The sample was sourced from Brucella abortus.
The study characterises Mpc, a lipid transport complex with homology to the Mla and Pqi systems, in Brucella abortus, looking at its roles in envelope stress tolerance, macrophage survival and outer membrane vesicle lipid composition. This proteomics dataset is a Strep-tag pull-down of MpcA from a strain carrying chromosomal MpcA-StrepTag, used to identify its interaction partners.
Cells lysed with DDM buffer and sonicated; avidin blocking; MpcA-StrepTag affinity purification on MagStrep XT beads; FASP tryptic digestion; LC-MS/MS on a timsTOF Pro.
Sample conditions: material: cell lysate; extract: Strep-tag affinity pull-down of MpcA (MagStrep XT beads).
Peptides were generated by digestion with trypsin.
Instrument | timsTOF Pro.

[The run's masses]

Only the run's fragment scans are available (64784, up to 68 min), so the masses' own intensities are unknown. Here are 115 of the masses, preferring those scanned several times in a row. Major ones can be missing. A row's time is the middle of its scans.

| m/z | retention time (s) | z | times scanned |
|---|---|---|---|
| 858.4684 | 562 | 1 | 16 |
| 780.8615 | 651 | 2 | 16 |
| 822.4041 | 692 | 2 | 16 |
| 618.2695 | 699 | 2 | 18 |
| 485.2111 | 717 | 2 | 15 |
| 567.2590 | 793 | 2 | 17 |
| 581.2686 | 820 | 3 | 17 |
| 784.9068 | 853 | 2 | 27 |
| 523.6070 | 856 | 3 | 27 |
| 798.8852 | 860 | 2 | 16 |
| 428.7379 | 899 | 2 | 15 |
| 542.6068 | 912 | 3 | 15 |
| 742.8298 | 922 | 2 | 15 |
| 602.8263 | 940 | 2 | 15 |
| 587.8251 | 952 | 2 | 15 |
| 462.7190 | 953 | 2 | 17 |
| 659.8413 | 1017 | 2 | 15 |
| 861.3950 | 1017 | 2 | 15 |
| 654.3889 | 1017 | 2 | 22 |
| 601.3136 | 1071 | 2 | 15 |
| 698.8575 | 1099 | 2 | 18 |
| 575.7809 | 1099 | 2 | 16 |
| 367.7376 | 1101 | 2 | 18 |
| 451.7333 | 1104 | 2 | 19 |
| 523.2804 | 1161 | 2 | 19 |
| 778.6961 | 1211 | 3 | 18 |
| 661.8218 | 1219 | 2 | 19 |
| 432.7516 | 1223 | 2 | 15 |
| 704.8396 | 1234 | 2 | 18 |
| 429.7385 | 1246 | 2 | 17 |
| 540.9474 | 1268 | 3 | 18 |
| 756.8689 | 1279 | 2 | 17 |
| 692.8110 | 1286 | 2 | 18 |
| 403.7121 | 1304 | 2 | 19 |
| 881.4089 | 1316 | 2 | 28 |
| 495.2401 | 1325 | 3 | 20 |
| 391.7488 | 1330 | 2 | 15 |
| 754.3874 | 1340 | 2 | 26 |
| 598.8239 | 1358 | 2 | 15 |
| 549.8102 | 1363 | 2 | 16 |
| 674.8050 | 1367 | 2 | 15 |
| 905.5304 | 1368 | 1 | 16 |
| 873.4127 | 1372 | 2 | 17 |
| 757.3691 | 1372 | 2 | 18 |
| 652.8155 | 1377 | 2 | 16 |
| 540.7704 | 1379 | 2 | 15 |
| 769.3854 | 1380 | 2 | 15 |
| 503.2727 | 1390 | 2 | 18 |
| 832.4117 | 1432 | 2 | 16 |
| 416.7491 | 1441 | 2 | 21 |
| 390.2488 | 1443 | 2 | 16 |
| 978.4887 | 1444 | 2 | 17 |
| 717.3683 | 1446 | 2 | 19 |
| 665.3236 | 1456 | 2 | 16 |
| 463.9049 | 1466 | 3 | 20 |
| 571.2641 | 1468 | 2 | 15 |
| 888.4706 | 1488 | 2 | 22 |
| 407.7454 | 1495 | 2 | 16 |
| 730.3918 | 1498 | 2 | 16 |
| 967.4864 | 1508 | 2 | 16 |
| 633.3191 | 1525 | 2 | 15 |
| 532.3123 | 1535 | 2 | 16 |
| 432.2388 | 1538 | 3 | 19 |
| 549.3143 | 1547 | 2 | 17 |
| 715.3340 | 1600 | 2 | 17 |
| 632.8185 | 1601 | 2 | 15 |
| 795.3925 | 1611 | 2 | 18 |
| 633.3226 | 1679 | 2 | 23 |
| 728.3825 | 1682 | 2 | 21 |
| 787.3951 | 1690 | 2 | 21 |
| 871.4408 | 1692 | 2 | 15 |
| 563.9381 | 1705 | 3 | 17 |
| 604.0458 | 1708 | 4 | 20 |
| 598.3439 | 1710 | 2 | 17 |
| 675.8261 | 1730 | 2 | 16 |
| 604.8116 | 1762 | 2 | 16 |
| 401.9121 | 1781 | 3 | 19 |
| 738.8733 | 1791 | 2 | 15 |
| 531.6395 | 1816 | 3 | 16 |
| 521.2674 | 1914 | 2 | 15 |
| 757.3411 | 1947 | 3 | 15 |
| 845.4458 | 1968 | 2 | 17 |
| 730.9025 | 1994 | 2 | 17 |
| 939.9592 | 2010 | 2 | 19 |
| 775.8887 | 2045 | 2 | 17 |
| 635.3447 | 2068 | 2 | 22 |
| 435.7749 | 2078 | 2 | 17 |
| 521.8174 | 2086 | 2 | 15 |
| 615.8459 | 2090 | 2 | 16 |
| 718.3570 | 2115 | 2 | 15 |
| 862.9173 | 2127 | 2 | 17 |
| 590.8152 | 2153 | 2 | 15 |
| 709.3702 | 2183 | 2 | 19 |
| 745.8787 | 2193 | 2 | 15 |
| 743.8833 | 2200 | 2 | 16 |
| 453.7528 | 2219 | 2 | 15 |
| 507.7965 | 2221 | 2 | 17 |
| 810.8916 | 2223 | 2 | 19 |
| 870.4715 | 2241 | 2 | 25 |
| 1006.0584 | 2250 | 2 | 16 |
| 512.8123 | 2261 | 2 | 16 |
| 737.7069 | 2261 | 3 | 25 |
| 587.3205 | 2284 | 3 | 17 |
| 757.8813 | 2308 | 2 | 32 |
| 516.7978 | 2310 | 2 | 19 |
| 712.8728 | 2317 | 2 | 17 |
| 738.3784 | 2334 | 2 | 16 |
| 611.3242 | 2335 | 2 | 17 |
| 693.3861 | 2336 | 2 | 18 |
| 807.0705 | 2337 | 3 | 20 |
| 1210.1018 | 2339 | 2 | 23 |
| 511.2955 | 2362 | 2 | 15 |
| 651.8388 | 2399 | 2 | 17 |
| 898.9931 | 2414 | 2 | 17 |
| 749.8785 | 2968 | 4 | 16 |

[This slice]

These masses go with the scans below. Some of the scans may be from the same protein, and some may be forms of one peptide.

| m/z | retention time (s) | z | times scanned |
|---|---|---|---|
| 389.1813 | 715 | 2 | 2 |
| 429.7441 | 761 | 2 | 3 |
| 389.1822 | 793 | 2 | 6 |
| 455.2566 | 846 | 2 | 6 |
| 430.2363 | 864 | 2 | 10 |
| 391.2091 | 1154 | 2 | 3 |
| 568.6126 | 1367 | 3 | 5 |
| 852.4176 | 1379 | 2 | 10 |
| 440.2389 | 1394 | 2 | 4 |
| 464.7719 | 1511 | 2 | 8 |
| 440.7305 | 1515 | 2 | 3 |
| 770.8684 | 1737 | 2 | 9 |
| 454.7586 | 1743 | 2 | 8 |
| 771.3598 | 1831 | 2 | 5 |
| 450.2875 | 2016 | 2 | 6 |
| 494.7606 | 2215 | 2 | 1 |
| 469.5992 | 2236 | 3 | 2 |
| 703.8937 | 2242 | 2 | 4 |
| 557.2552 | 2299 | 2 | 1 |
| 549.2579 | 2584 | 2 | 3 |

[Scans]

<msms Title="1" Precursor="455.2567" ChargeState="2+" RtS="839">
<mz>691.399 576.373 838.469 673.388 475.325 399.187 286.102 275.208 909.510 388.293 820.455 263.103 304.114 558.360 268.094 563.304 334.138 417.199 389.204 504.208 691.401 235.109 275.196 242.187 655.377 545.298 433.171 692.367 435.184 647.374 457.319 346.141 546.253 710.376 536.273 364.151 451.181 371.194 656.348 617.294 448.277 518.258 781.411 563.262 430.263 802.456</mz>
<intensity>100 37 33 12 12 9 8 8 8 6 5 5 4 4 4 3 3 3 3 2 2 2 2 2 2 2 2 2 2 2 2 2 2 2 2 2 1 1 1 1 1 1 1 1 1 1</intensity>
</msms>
Ranked matches:
* AFDTSLKK (0.99)
From: Oxidoreductase, aldo/keto reductase family (BruAb2_0178, Q579R2)
Assigned peaks: 275.208: y2, 388.293: y3, 475.325: y4, 576.373: y5, 691.399: y6, 838.469: y7, 334.138: b3, 435.184: b4, 457.319: y4-H2O, 558.360: y5-H2O, 673.388: y6-H2O, 820.455: y7-H2O, 504.208: b5-H2O, 617.294: b6-H2O, 909.510: precursor, 235.109: internal FD-CO, 242.187: internal LK, 263.103: internal FD, 286.102: internal DTS-H2O, 304.114: internal DTS, 346.141: internal FDT-H2O, 364.151: internal FDT, 417.199: internal DTSL, 451.181: internal FDTS

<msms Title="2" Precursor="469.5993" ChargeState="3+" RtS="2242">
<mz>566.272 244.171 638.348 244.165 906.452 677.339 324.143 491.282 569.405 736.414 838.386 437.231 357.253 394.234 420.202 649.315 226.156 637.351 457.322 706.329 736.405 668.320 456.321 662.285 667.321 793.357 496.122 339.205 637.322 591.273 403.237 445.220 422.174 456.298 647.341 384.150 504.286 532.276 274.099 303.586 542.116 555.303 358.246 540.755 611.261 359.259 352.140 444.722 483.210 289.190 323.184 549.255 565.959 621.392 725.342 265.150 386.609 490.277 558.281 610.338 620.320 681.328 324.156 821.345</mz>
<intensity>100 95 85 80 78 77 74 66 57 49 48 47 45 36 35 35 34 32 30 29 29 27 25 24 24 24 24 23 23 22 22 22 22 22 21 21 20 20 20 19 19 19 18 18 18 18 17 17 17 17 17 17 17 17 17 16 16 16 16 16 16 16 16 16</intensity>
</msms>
Ranked matches:
* WHIETGNIVIPK (0.99)
From: Oxidoreductase, aldo/keto reductase family (BruAb2_0178, Q579R2)
Assigned peaks: 244.165: y2, 357.253: y3, 456.321: y4, 569.405: y5, 324.143: b2, 437.231: b3, 566.272: b4, 667.321: b5, 838.386: b7, 226.156: y2-H2O, 649.315: b5-H2O, 706.329: b6-H2O, 821.345: b7-NH3

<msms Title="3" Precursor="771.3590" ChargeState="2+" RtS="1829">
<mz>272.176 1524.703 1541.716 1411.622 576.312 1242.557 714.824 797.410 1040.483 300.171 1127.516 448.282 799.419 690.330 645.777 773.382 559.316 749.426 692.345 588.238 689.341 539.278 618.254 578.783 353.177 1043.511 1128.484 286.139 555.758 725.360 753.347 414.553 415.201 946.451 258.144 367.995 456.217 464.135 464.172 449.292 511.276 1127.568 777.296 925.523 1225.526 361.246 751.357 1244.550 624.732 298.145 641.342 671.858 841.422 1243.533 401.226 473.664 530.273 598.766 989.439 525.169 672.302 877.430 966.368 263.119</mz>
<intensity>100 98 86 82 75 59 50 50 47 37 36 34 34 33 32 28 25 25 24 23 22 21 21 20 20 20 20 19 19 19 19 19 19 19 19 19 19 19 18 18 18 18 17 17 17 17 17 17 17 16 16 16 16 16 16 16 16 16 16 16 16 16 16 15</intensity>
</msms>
Ranked matches:
* LWN[Deamidated]SDQGYESTLK (0.99)
From: Oxidoreductase, aldo/keto reductase family (BruAb2_0178, Q579R2)
Assigned peaks: 361.246: y3, 448.282: y4, 797.410: y7, 1040.483: y9, 1127.516: y10, 1242.557: y11, 714.824: y12(2+), 300.171: b2, 415.201: b3, 559.316: y5-H2O, 555.758: y10-NH3(2+), 1225.526: y11-NH3, 1411.622: y12-NH3, 272.176: a2, 1541.716: precursor

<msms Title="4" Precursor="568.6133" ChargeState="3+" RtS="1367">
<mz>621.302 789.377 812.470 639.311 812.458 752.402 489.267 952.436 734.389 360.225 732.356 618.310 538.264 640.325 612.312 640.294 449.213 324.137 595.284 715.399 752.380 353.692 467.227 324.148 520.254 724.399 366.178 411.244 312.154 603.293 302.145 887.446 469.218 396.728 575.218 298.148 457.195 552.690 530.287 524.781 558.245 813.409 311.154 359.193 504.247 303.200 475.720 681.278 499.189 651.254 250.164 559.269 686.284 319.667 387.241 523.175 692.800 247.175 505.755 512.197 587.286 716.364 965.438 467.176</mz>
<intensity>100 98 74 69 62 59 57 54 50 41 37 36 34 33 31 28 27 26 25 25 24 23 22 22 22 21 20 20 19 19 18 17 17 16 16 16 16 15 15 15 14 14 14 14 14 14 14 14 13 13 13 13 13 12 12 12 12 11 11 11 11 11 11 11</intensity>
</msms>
Ranked matches:
* HIDTATIYGNEEGVGK (0.99)
From: Oxidoreductase, aldo/keto reductase family (BruAb2_0178, Q579R2)
Assigned peaks: 303.200: y3, 360.225: y4, 489.267: y5, 618.310: y6, 732.356: y7, 789.377: y8, 952.436: y9, 366.178: b3, 467.227: b4, 538.264: b5, 639.311: b6, 752.402: b7, 449.213: b4-H2O, 520.254: b5-H2O, 621.302: b6-H2O, 311.154: b6-H2O(2+), 734.389: b7-H2O, 692.800: b13-NH3(2+), 724.399: a7

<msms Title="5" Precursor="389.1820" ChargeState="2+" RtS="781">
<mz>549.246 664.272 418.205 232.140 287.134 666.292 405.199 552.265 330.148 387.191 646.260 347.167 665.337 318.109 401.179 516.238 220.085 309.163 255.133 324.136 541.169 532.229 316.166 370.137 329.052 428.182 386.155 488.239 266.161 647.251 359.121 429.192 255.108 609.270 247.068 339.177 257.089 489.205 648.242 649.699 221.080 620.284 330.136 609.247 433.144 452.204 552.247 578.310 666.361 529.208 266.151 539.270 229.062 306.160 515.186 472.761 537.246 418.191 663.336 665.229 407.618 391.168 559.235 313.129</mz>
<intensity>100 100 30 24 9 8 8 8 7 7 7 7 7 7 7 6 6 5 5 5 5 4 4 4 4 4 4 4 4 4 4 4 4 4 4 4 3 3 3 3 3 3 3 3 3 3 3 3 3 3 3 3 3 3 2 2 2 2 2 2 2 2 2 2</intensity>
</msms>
Ranked matches:
* LDMADGR (0.99)
From: Oxidoreductase, aldo/keto reductase family (BruAb2_0178, Q579R2)
Assigned peaks: 232.140: y2, 347.167: y3, 418.205: y4, 549.246: y5, 664.272: y6, 401.179: y4-NH3, 646.260: y6-H2O, 647.251: y6-NH3, 318.109: internal DMA

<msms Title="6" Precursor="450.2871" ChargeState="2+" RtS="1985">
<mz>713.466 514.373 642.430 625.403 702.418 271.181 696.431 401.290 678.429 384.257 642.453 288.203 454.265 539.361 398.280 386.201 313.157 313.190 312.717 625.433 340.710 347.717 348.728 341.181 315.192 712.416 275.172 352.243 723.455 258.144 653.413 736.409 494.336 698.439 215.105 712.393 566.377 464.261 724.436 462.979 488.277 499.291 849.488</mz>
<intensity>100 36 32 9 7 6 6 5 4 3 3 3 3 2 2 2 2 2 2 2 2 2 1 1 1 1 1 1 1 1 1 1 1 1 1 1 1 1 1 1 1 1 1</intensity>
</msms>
Ranked matches:
* SVAQIILR (0.99)
From: Oxidoreductase, aldo/keto reductase family (BruAb2_0178, Q579R2)
Assigned peaks: 288.203: y2, 401.290: y3, 514.373: y4, 642.430: y5, 713.466: y6, 258.144: b3, 386.201: b4, 499.291: b5, 271.181: y2-NH3, 384.257: y3-NH3, 625.403: y5-NH3, 696.431: y6-NH3, 348.728: y6-NH3(2+)

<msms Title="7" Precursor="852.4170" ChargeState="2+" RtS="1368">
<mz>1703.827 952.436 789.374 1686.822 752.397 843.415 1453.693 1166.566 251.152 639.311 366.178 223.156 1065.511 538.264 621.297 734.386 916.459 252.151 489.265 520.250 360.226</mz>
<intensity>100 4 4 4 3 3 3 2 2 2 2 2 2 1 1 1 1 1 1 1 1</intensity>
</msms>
Same neutral mass as scan 4, at another charge and at about the same time. Recurring here: that scan's b3, b5, b6, b7, y4, y5, y8 and y9.
Ranked matches:
* HIDTATIYGNEEGVGK (0.99)
From: Oxidoreductase, aldo/keto reductase family (BruAb2_0178, Q579R2)
Assigned peaks: 360.226: y4, 489.265: y5, 789.374: y8, 952.436: y9, 1065.511: y10, 1166.566: y11, 1453.693: y14, 251.152: b2, 366.178: b3, 538.264: b5, 639.311: b6, 752.397: b7, 520.250: b5-H2O, 621.297: b6-H2O, 734.386: b7-H2O, 223.156: a2, 843.415: precursor-H2O(2+), 1703.827: precursor

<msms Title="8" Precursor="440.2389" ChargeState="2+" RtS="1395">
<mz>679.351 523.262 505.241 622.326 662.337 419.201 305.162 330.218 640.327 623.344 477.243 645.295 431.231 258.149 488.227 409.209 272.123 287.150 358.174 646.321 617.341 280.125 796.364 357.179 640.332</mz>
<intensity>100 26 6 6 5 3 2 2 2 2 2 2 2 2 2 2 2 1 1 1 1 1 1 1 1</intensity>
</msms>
Ranked matches:
* SIGVSNFR (0.90)
From: Oxidoreductase, aldo/keto reductase family (BruAb2_0178, Q579R2)
Assigned peaks: 523.262: y4, 622.326: y5, 679.351: y6, 258.149: b3, 305.162: y2-NH3, 419.201: y3-NH3, 662.337: y6-NH3, 431.231: precursor-H2O(2+), 358.174: internal GVSN

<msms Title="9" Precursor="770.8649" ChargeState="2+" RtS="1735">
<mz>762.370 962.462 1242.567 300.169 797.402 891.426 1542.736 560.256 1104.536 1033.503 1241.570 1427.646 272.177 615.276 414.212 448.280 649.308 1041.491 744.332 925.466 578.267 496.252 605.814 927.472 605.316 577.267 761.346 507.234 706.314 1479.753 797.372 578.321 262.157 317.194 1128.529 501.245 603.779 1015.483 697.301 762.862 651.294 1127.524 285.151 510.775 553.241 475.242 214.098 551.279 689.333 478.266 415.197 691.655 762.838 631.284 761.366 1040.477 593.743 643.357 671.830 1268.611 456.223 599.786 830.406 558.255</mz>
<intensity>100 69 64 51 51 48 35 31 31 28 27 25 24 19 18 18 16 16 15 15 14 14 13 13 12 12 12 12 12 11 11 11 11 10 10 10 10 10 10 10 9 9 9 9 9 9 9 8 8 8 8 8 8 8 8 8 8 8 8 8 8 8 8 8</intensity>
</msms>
Compared with scan 3, the neutral mass is about 0.99 Da lighter. The peaks in common include scan 3's b2, y4, y7, y9 and y10. Shifted by that mass: scan 3's b3 to 414.212, y11 to 1241.570.
Ranked matches:
* LWNSDQGYESTLK (0.99)
From: Oxidoreductase, aldo/keto reductase family (BruAb2_0178, Q579R2)
Assigned peaks: 448.280: y4, 797.402: y7, 925.466: y8, 1040.477: y9, 1127.524: y10, 1241.570: y11, 1427.646: y12, 300.169: b2, 414.212: b3, 501.245: b4, 744.332: b6, 272.177: a2, 1128.529: y10 isotope

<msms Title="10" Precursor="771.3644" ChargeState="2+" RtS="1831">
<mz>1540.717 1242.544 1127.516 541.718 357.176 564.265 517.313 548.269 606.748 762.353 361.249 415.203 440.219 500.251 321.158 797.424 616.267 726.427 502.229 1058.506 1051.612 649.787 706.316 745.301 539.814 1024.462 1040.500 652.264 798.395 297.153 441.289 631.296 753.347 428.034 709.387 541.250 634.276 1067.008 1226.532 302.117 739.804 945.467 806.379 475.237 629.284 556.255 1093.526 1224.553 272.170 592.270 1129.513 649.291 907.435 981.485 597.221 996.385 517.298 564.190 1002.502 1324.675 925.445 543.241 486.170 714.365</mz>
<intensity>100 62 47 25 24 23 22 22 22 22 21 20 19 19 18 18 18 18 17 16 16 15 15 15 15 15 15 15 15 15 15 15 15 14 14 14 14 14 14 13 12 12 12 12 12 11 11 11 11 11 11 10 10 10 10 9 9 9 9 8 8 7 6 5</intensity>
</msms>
Same precursor as scan 3 and at about the same time. Recurring here: scan 3's b3, y3, y9, y10 and y11.
Ranked matches:
* LWN[Deamidated]SDQGYESTLK (0.98)
From: Oxidoreductase, aldo/keto reductase family (BruAb2_0178, Q579R2)
Assigned peaks: 361.249: y3, 925.445: y8, 1040.500: y9, 1127.516: y10, 564.265: y10(2+), 1242.544: y11, 415.203: b3, 502.229: b4, 745.301: b6, 907.435: y8-H2O, 1224.553: y11-H2O, 706.316: y12-NH3(2+), 272.170: a2, 762.353: precursor-H2O(2+)

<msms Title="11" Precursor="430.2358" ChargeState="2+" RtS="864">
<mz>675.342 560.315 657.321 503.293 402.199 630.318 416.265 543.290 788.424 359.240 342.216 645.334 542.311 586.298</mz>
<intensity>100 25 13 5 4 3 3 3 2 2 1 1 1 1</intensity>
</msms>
Ranked matches:
* AIN[Deamidated]GSGIAR (0.99)
From: Oxidoreductase, aldo/keto reductase family (BruAb2_0178, Q579R2)
Assigned peaks: 359.240: y3, 416.265: y4, 503.293: y5, 560.315: y6, 675.342: y7, 788.424: y8, 342.216: y3-NH3, 543.290: y6-NH3

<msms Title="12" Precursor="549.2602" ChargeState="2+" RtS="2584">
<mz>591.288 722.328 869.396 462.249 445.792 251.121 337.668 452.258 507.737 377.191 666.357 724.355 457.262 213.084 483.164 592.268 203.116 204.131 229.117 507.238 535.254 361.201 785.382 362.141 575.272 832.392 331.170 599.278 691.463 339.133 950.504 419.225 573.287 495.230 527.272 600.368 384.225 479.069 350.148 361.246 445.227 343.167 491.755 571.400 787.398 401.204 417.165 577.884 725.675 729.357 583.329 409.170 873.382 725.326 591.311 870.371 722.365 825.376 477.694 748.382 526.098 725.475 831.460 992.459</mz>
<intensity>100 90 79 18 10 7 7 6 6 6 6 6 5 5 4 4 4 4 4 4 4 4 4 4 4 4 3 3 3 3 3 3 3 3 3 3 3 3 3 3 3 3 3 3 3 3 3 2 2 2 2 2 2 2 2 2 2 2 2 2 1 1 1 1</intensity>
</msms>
Ranked matches:
* DLFMETWR (0.99)
From: Oxidoreductase, aldo/keto reductase family (BruAb2_0178, Q579R2)
Assigned peaks: 361.201: y2, 462.249: y3, 591.288: y4, 722.328: y5, 869.396: y6, 229.117: b2, 445.227: y3-NH3, 573.287: y4-H2O, 362.141: internal MET

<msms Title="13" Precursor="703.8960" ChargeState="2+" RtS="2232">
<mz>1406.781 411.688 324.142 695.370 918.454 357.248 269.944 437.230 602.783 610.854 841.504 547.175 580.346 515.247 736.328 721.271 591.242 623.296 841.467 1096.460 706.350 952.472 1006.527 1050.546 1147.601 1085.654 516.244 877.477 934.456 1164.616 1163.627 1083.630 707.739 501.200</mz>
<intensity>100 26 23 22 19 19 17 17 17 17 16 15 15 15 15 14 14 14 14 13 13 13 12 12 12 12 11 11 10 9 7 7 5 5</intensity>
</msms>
Same neutral mass as scan 2, at another charge and at about the same time. Shared peaks include scan 2's b2, b3 and y3.
Ranked matches:
* WHIETGNIVIPK (0.99)
From: Oxidoreductase, aldo/keto reductase family (BruAb2_0178, Q579R2)
Assigned peaks: 357.248: y3, 841.504: y8, 1083.630: y10, 610.854: y11(2+), 324.142: b2, 437.230: b3, 1050.546: b9, 1163.627: b10, 934.456: b8-NH3, 695.370: precursor-NH3(2+), 1406.781: precursor

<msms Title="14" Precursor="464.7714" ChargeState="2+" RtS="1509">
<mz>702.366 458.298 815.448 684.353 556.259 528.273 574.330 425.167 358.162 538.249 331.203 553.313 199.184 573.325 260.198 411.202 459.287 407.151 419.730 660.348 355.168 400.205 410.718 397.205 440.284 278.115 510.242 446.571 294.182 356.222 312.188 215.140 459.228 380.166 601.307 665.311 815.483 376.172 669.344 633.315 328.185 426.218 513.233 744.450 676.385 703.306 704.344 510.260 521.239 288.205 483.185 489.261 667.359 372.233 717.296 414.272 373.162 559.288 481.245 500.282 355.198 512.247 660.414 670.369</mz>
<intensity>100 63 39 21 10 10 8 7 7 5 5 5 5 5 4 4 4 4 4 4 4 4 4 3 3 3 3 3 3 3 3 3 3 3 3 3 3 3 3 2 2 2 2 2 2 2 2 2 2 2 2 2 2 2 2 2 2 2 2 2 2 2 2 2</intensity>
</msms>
Ranked matches:
* LLEDPTLK (0.99)
From: Oxidoreductase, aldo/keto reductase family (BruAb2_0178, Q579R2)
Assigned peaks: 260.198: y2, 458.298: y4, 573.325: y5, 702.366: y6, 815.448: y7, 356.222: b3, 669.344: b6, 440.284: y4-H2O, 684.353: y6-H2O, 199.184: a2, 215.140: internal TL, 358.162: internal LED

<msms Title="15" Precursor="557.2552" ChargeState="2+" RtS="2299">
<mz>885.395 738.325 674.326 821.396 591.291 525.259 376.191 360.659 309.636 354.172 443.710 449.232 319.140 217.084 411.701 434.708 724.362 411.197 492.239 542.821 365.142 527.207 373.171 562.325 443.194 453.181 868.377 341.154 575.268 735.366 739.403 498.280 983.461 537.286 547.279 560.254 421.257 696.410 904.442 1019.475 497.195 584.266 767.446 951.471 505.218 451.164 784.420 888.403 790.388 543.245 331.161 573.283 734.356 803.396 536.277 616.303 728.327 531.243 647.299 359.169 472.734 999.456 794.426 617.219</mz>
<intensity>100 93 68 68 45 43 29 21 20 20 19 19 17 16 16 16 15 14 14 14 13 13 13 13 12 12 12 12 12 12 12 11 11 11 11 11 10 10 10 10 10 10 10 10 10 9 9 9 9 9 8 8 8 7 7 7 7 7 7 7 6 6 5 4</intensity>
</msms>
Relative to scan 12, the neutral mass is about 15.99 Da heavier. Shared peaks include scan 12's y4. Moved by the same mass: scan 12's y5 to 738.325, y6 to 885.395.
Ranked matches:
* DLFM[Oxidation]ETWR (0.90)
From: Oxidoreductase, aldo/keto reductase family (BruAb2_0178, Q579R2)
Assigned peaks: 591.291: y4, 738.325: y5, 885.395: y6, 376.191: b3, 573.283: y4-H2O, 674.326: y5-CH4SO, 360.659: y5-H2O(2+), 821.396: y6-CH4SO, 505.218: b4-H2O, 525.259: precursor-CH4SO(2+)

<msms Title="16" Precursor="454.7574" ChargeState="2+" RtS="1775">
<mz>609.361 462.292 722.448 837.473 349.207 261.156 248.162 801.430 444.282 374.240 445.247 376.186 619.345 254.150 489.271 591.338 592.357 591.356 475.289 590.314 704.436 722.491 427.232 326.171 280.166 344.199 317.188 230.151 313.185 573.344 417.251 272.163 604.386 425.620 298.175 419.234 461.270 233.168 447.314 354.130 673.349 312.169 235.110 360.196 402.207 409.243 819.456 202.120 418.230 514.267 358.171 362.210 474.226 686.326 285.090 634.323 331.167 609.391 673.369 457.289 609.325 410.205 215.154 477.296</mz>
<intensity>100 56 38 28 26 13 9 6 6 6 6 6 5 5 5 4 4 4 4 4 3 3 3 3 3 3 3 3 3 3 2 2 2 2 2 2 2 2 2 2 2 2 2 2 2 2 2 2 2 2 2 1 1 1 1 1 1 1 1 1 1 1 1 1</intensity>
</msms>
Ranked matches:
* ADIFLTTK (0.99)
From: Oxidoreductase, aldo/keto reductase family (BruAb2_0178, Q579R2)
Assigned peaks: 248.162: y2, 349.207: y3, 462.292: y4, 609.361: y5, 722.448: y6, 837.473: y7, 419.234: y7(2+), 230.151: y2-H2O, 444.282: y4-H2O, 591.356: y5-H2O, 704.436: y6-H2O, 819.456: y7-H2O, 272.163: a3, 344.199: internal FLT-H2O, 362.210: internal FLT, 376.186: internal DIF, 475.289: internal IFLT, 489.271: internal DIFL

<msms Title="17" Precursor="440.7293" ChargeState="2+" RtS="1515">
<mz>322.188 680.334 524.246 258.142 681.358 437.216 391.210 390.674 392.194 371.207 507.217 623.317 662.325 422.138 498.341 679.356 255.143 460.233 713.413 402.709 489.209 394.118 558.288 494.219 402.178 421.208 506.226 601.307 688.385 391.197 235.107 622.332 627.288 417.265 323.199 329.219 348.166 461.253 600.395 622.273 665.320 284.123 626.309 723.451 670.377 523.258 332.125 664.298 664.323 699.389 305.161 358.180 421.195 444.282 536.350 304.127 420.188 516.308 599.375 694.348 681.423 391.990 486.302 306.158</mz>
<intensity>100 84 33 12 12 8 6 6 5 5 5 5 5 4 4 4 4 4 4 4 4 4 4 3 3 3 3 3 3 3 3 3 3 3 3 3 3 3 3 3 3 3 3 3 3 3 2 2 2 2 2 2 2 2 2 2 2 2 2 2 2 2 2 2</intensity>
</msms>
Against scan 8, the neutral mass is about 0.98 Da heavier. Shared peaks include that scan's b3. Shifted by that mass: that scan's y4 to 524.246, y5 to 623.317, y6 to 680.334.
Ranked matches:
* SIGVSN[Deamidated]FR (0.99)
From: Oxidoreductase, aldo/keto reductase family (BruAb2_0178, Q579R2)
Assigned peaks: 322.188: y2, 437.216: y3, 524.246: y4, 623.317: y5, 680.334: y6, 258.142: b3, 305.161: y2-NH3, 420.188: y3-NH3, 507.217: y4-NH3, 662.325: y6-H2O

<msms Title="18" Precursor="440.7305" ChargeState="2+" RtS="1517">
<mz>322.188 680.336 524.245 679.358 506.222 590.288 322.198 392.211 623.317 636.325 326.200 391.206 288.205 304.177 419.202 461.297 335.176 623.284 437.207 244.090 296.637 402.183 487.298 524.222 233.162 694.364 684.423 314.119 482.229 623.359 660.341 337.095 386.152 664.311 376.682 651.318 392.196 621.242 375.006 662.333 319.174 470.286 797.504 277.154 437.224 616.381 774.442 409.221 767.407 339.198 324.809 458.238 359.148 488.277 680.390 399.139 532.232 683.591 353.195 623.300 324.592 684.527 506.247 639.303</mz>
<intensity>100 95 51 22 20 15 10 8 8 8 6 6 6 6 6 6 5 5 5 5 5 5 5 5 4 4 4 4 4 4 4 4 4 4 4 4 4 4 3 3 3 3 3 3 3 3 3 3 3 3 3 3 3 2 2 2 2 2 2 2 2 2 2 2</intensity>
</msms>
Same precursor as scan 17 and at about the same time. Shared peaks include that scan's y2, y3, y4, y5 and y6.
Ranked matches:
* SIGVSN[Deamidated]FR (0.99)
From: Oxidoreductase, aldo/keto reductase family (BruAb2_0178, Q579R2)
Assigned peaks: 322.188: y2, 437.207: y3, 524.245: y4, 623.317: y5, 680.336: y6, 304.177: y2-H2O, 419.202: y3-H2O, 662.333: y6-H2O, 339.198: b4-H2O

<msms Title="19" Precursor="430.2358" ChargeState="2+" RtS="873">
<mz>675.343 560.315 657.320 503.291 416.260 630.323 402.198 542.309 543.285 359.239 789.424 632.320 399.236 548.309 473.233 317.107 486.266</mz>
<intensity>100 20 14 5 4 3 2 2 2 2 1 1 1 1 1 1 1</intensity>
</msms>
The same precursor as scan 11 and at about the same time. The peaks in common include that scan's y3, y4, y5, y6 and y7.
Ranked matches:
* AIN[Deamidated]GSGIAR (0.99)
From: Oxidoreductase, aldo/keto reductase family (BruAb2_0178, Q579R2)
Assigned peaks: 359.239: y3, 416.260: y4, 503.291: y5, 560.315: y6, 675.343: y7, 399.236: y4-NH3, 486.266: y5-NH3, 542.309: y6-H2O, 543.285: y6-NH3, 317.107: internal N[Deamidated]GSG

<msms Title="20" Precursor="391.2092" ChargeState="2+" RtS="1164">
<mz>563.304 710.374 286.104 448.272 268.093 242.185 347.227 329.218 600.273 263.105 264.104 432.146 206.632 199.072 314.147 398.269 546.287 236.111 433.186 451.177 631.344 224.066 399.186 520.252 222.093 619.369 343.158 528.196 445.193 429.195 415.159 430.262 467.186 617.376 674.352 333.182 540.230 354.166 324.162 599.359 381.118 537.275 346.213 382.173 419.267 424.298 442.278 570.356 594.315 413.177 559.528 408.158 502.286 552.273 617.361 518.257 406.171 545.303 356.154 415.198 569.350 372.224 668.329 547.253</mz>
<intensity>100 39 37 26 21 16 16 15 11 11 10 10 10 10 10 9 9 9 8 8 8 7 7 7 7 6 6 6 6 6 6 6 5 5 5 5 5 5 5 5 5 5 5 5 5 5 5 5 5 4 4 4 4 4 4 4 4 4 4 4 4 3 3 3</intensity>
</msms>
Relative to scan 1, this peptide measures about 128.10 Da lighter. Shifted by that mass: that scan's y4 to 347.227 (y3 here), y5 to 448.272 (y4 here), y6 to 563.304 (y5 here), y7 to 710.374 (y6 here).
Ranked matches:
* AFDTSLK (0.98)
From: Oxidoreductase, aldo/keto reductase family (BruAb2_0178, Q579R2)
Assigned peaks: 347.227: y3, 448.272: y4, 563.304: y5, 710.374: y6, 242.185: y2-H2O, 329.218: y3-H2O, 430.262: y4-H2O, 545.303: y5-H2O, 546.287: y5-NH3

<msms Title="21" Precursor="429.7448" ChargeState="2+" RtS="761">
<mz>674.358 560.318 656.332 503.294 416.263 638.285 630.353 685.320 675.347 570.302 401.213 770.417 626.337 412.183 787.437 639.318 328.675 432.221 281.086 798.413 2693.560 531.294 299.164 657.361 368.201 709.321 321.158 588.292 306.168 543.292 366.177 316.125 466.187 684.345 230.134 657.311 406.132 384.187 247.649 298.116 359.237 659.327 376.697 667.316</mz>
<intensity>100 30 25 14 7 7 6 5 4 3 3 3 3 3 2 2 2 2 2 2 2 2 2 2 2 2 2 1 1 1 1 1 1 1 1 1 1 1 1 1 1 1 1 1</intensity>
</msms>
Against scan 11, the neutral mass is about 0.98 Da lighter. The peaks in common include scan 11's y3, y4, y5 and y6. Moved by the same mass: scan 11's y7 to 674.358, y8 to 787.437.
Ranked matches:
* AINGSGIAR (0.99)
From: Oxidoreductase, aldo/keto reductase family (BruAb2_0178, Q579R2)
Assigned peaks: 359.237: y3, 416.263: y4, 503.294: y5, 560.318: y6, 674.358: y7, 787.437: y8, 543.292: y6-NH3, 328.675: y7-H2O(2+), 770.417: y8-NH3, 316.125: internal NGSG

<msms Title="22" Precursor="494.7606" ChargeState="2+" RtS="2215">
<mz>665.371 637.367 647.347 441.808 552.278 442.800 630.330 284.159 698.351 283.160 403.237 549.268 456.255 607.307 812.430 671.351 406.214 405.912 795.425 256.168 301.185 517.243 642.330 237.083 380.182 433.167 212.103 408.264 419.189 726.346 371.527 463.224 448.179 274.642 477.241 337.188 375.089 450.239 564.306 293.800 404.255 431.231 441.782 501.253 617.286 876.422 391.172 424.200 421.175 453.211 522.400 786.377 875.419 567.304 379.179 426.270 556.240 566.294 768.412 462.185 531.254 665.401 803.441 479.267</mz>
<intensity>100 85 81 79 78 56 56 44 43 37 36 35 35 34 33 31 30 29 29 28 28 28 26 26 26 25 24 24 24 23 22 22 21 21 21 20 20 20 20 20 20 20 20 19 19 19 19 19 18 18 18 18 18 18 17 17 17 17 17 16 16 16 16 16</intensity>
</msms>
Ranked matches:
* IGPNPSVFSA (0.99)
From: Oxidoreductase, aldo/keto reductase family (BruAb2_0178, Q579R2)
Assigned peaks: 607.307: y6, 875.419: y9, 479.267: b5, 566.294: b6, 665.371: b7, 812.430: b8, 549.268: b6-NH3, 647.347: b7-H2O, 637.367: a7, 876.422: y9 isotope

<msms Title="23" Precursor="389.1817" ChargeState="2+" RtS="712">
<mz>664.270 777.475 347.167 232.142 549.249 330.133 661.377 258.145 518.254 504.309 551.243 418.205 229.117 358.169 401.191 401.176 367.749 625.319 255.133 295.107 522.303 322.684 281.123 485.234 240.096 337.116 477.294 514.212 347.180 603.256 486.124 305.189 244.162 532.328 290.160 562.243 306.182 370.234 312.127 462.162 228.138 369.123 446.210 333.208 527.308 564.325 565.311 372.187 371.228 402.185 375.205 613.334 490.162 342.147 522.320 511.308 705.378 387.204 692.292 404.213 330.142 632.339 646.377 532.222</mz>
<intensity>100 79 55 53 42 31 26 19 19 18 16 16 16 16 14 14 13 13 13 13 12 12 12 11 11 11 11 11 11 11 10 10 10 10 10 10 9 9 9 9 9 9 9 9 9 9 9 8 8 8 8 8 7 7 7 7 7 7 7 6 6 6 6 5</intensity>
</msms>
The same precursor as scan 5. Shared peaks include that scan's y2, y3, y4, y5 and y6.
Ranked matches:
* LDMADGR (0.99)
From: Oxidoreductase, aldo/keto reductase family (BruAb2_0178, Q579R2)
Assigned peaks: 232.142: y2, 347.167: y3, 418.205: y4, 549.249: y5, 664.270: y6, 229.117: b2, 603.256: b6, 330.142: y3-NH3, 401.176: y4-NH3, 532.222: y5-NH3, 342.147: b3-H2O

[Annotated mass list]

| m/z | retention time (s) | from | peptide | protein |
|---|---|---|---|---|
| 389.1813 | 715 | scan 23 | LDMADGR | Oxidoreductase, aldo/keto reductase family (Q579R2) |
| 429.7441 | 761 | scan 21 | AINGSGIAR | Oxidoreductase, aldo/keto reductase family (Q579R2) |
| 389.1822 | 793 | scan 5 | LDMADGR | Oxidoreductase, aldo/keto reductase family (Q579R2) |
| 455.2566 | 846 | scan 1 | AFDTSLKK | Oxidoreductase, aldo/keto reductase family (Q579R2) |
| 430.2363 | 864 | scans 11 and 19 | AIN[Deamidated]GSGIAR | Oxidoreductase, aldo/keto reductase family (Q579R2) |
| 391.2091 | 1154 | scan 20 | AFDTSLK | Oxidoreductase, aldo/keto reductase family (Q579R2) |
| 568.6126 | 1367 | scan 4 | HIDTATIYGNEEGVGK | Oxidoreductase, aldo/keto reductase family (Q579R2) |
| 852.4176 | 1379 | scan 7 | HIDTATIYGNEEGVGK | Oxidoreductase, aldo/keto reductase family (Q579R2) |
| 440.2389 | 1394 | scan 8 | SIGVSNFR | Oxidoreductase, aldo/keto reductase family (Q579R2) |
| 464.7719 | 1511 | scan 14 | LLEDPTLK | Oxidoreductase, aldo/keto reductase family (Q579R2) |
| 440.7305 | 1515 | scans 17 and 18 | SIGVSN[Deamidated]FR | Oxidoreductase, aldo/keto reductase family (Q579R2) |
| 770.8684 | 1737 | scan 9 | LWNSDQGYESTLK | Oxidoreductase, aldo/keto reductase family (Q579R2) |
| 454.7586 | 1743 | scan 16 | ADIFLTTK | Oxidoreductase, aldo/keto reductase family (Q579R2) |
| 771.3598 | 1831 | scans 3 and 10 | LWN[Deamidated]SDQGYESTLK | Oxidoreductase, aldo/keto reductase family (Q579R2) |
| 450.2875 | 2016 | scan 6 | SVAQIILR | Oxidoreductase, aldo/keto reductase family (Q579R2) |
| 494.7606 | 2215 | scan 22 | IGPNPSVFSA | Oxidoreductase, aldo/keto reductase family (Q579R2) |
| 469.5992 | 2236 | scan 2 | WHIETGNIVIPK | Oxidoreductase, aldo/keto reductase family (Q579R2) |
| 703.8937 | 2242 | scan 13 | WHIETGNIVIPK | Oxidoreductase, aldo/keto reductase family (Q579R2) |
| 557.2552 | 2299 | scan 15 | DLFM[Oxidation]ETWR | Oxidoreductase, aldo/keto reductase family (Q579R2) |
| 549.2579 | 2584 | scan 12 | DLFMETWR | Oxidoreductase, aldo/keto reductase family (Q579R2) |

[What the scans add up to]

- Scans 1, 2, 3, 4, 5, 6, 7, 8, 9, 10, 11, 12, 13, 14, 15, 16, 17, 18, 19, 20, 21, 22 and 23: 13 peptides of Oxidoreductase, aldo/keto reductase family (BruAb2_0178, Q579R2). These scans cover residues 43-96, 115-122, 135-142, 195-202, 211-230 and 259-275 of its 275 residues.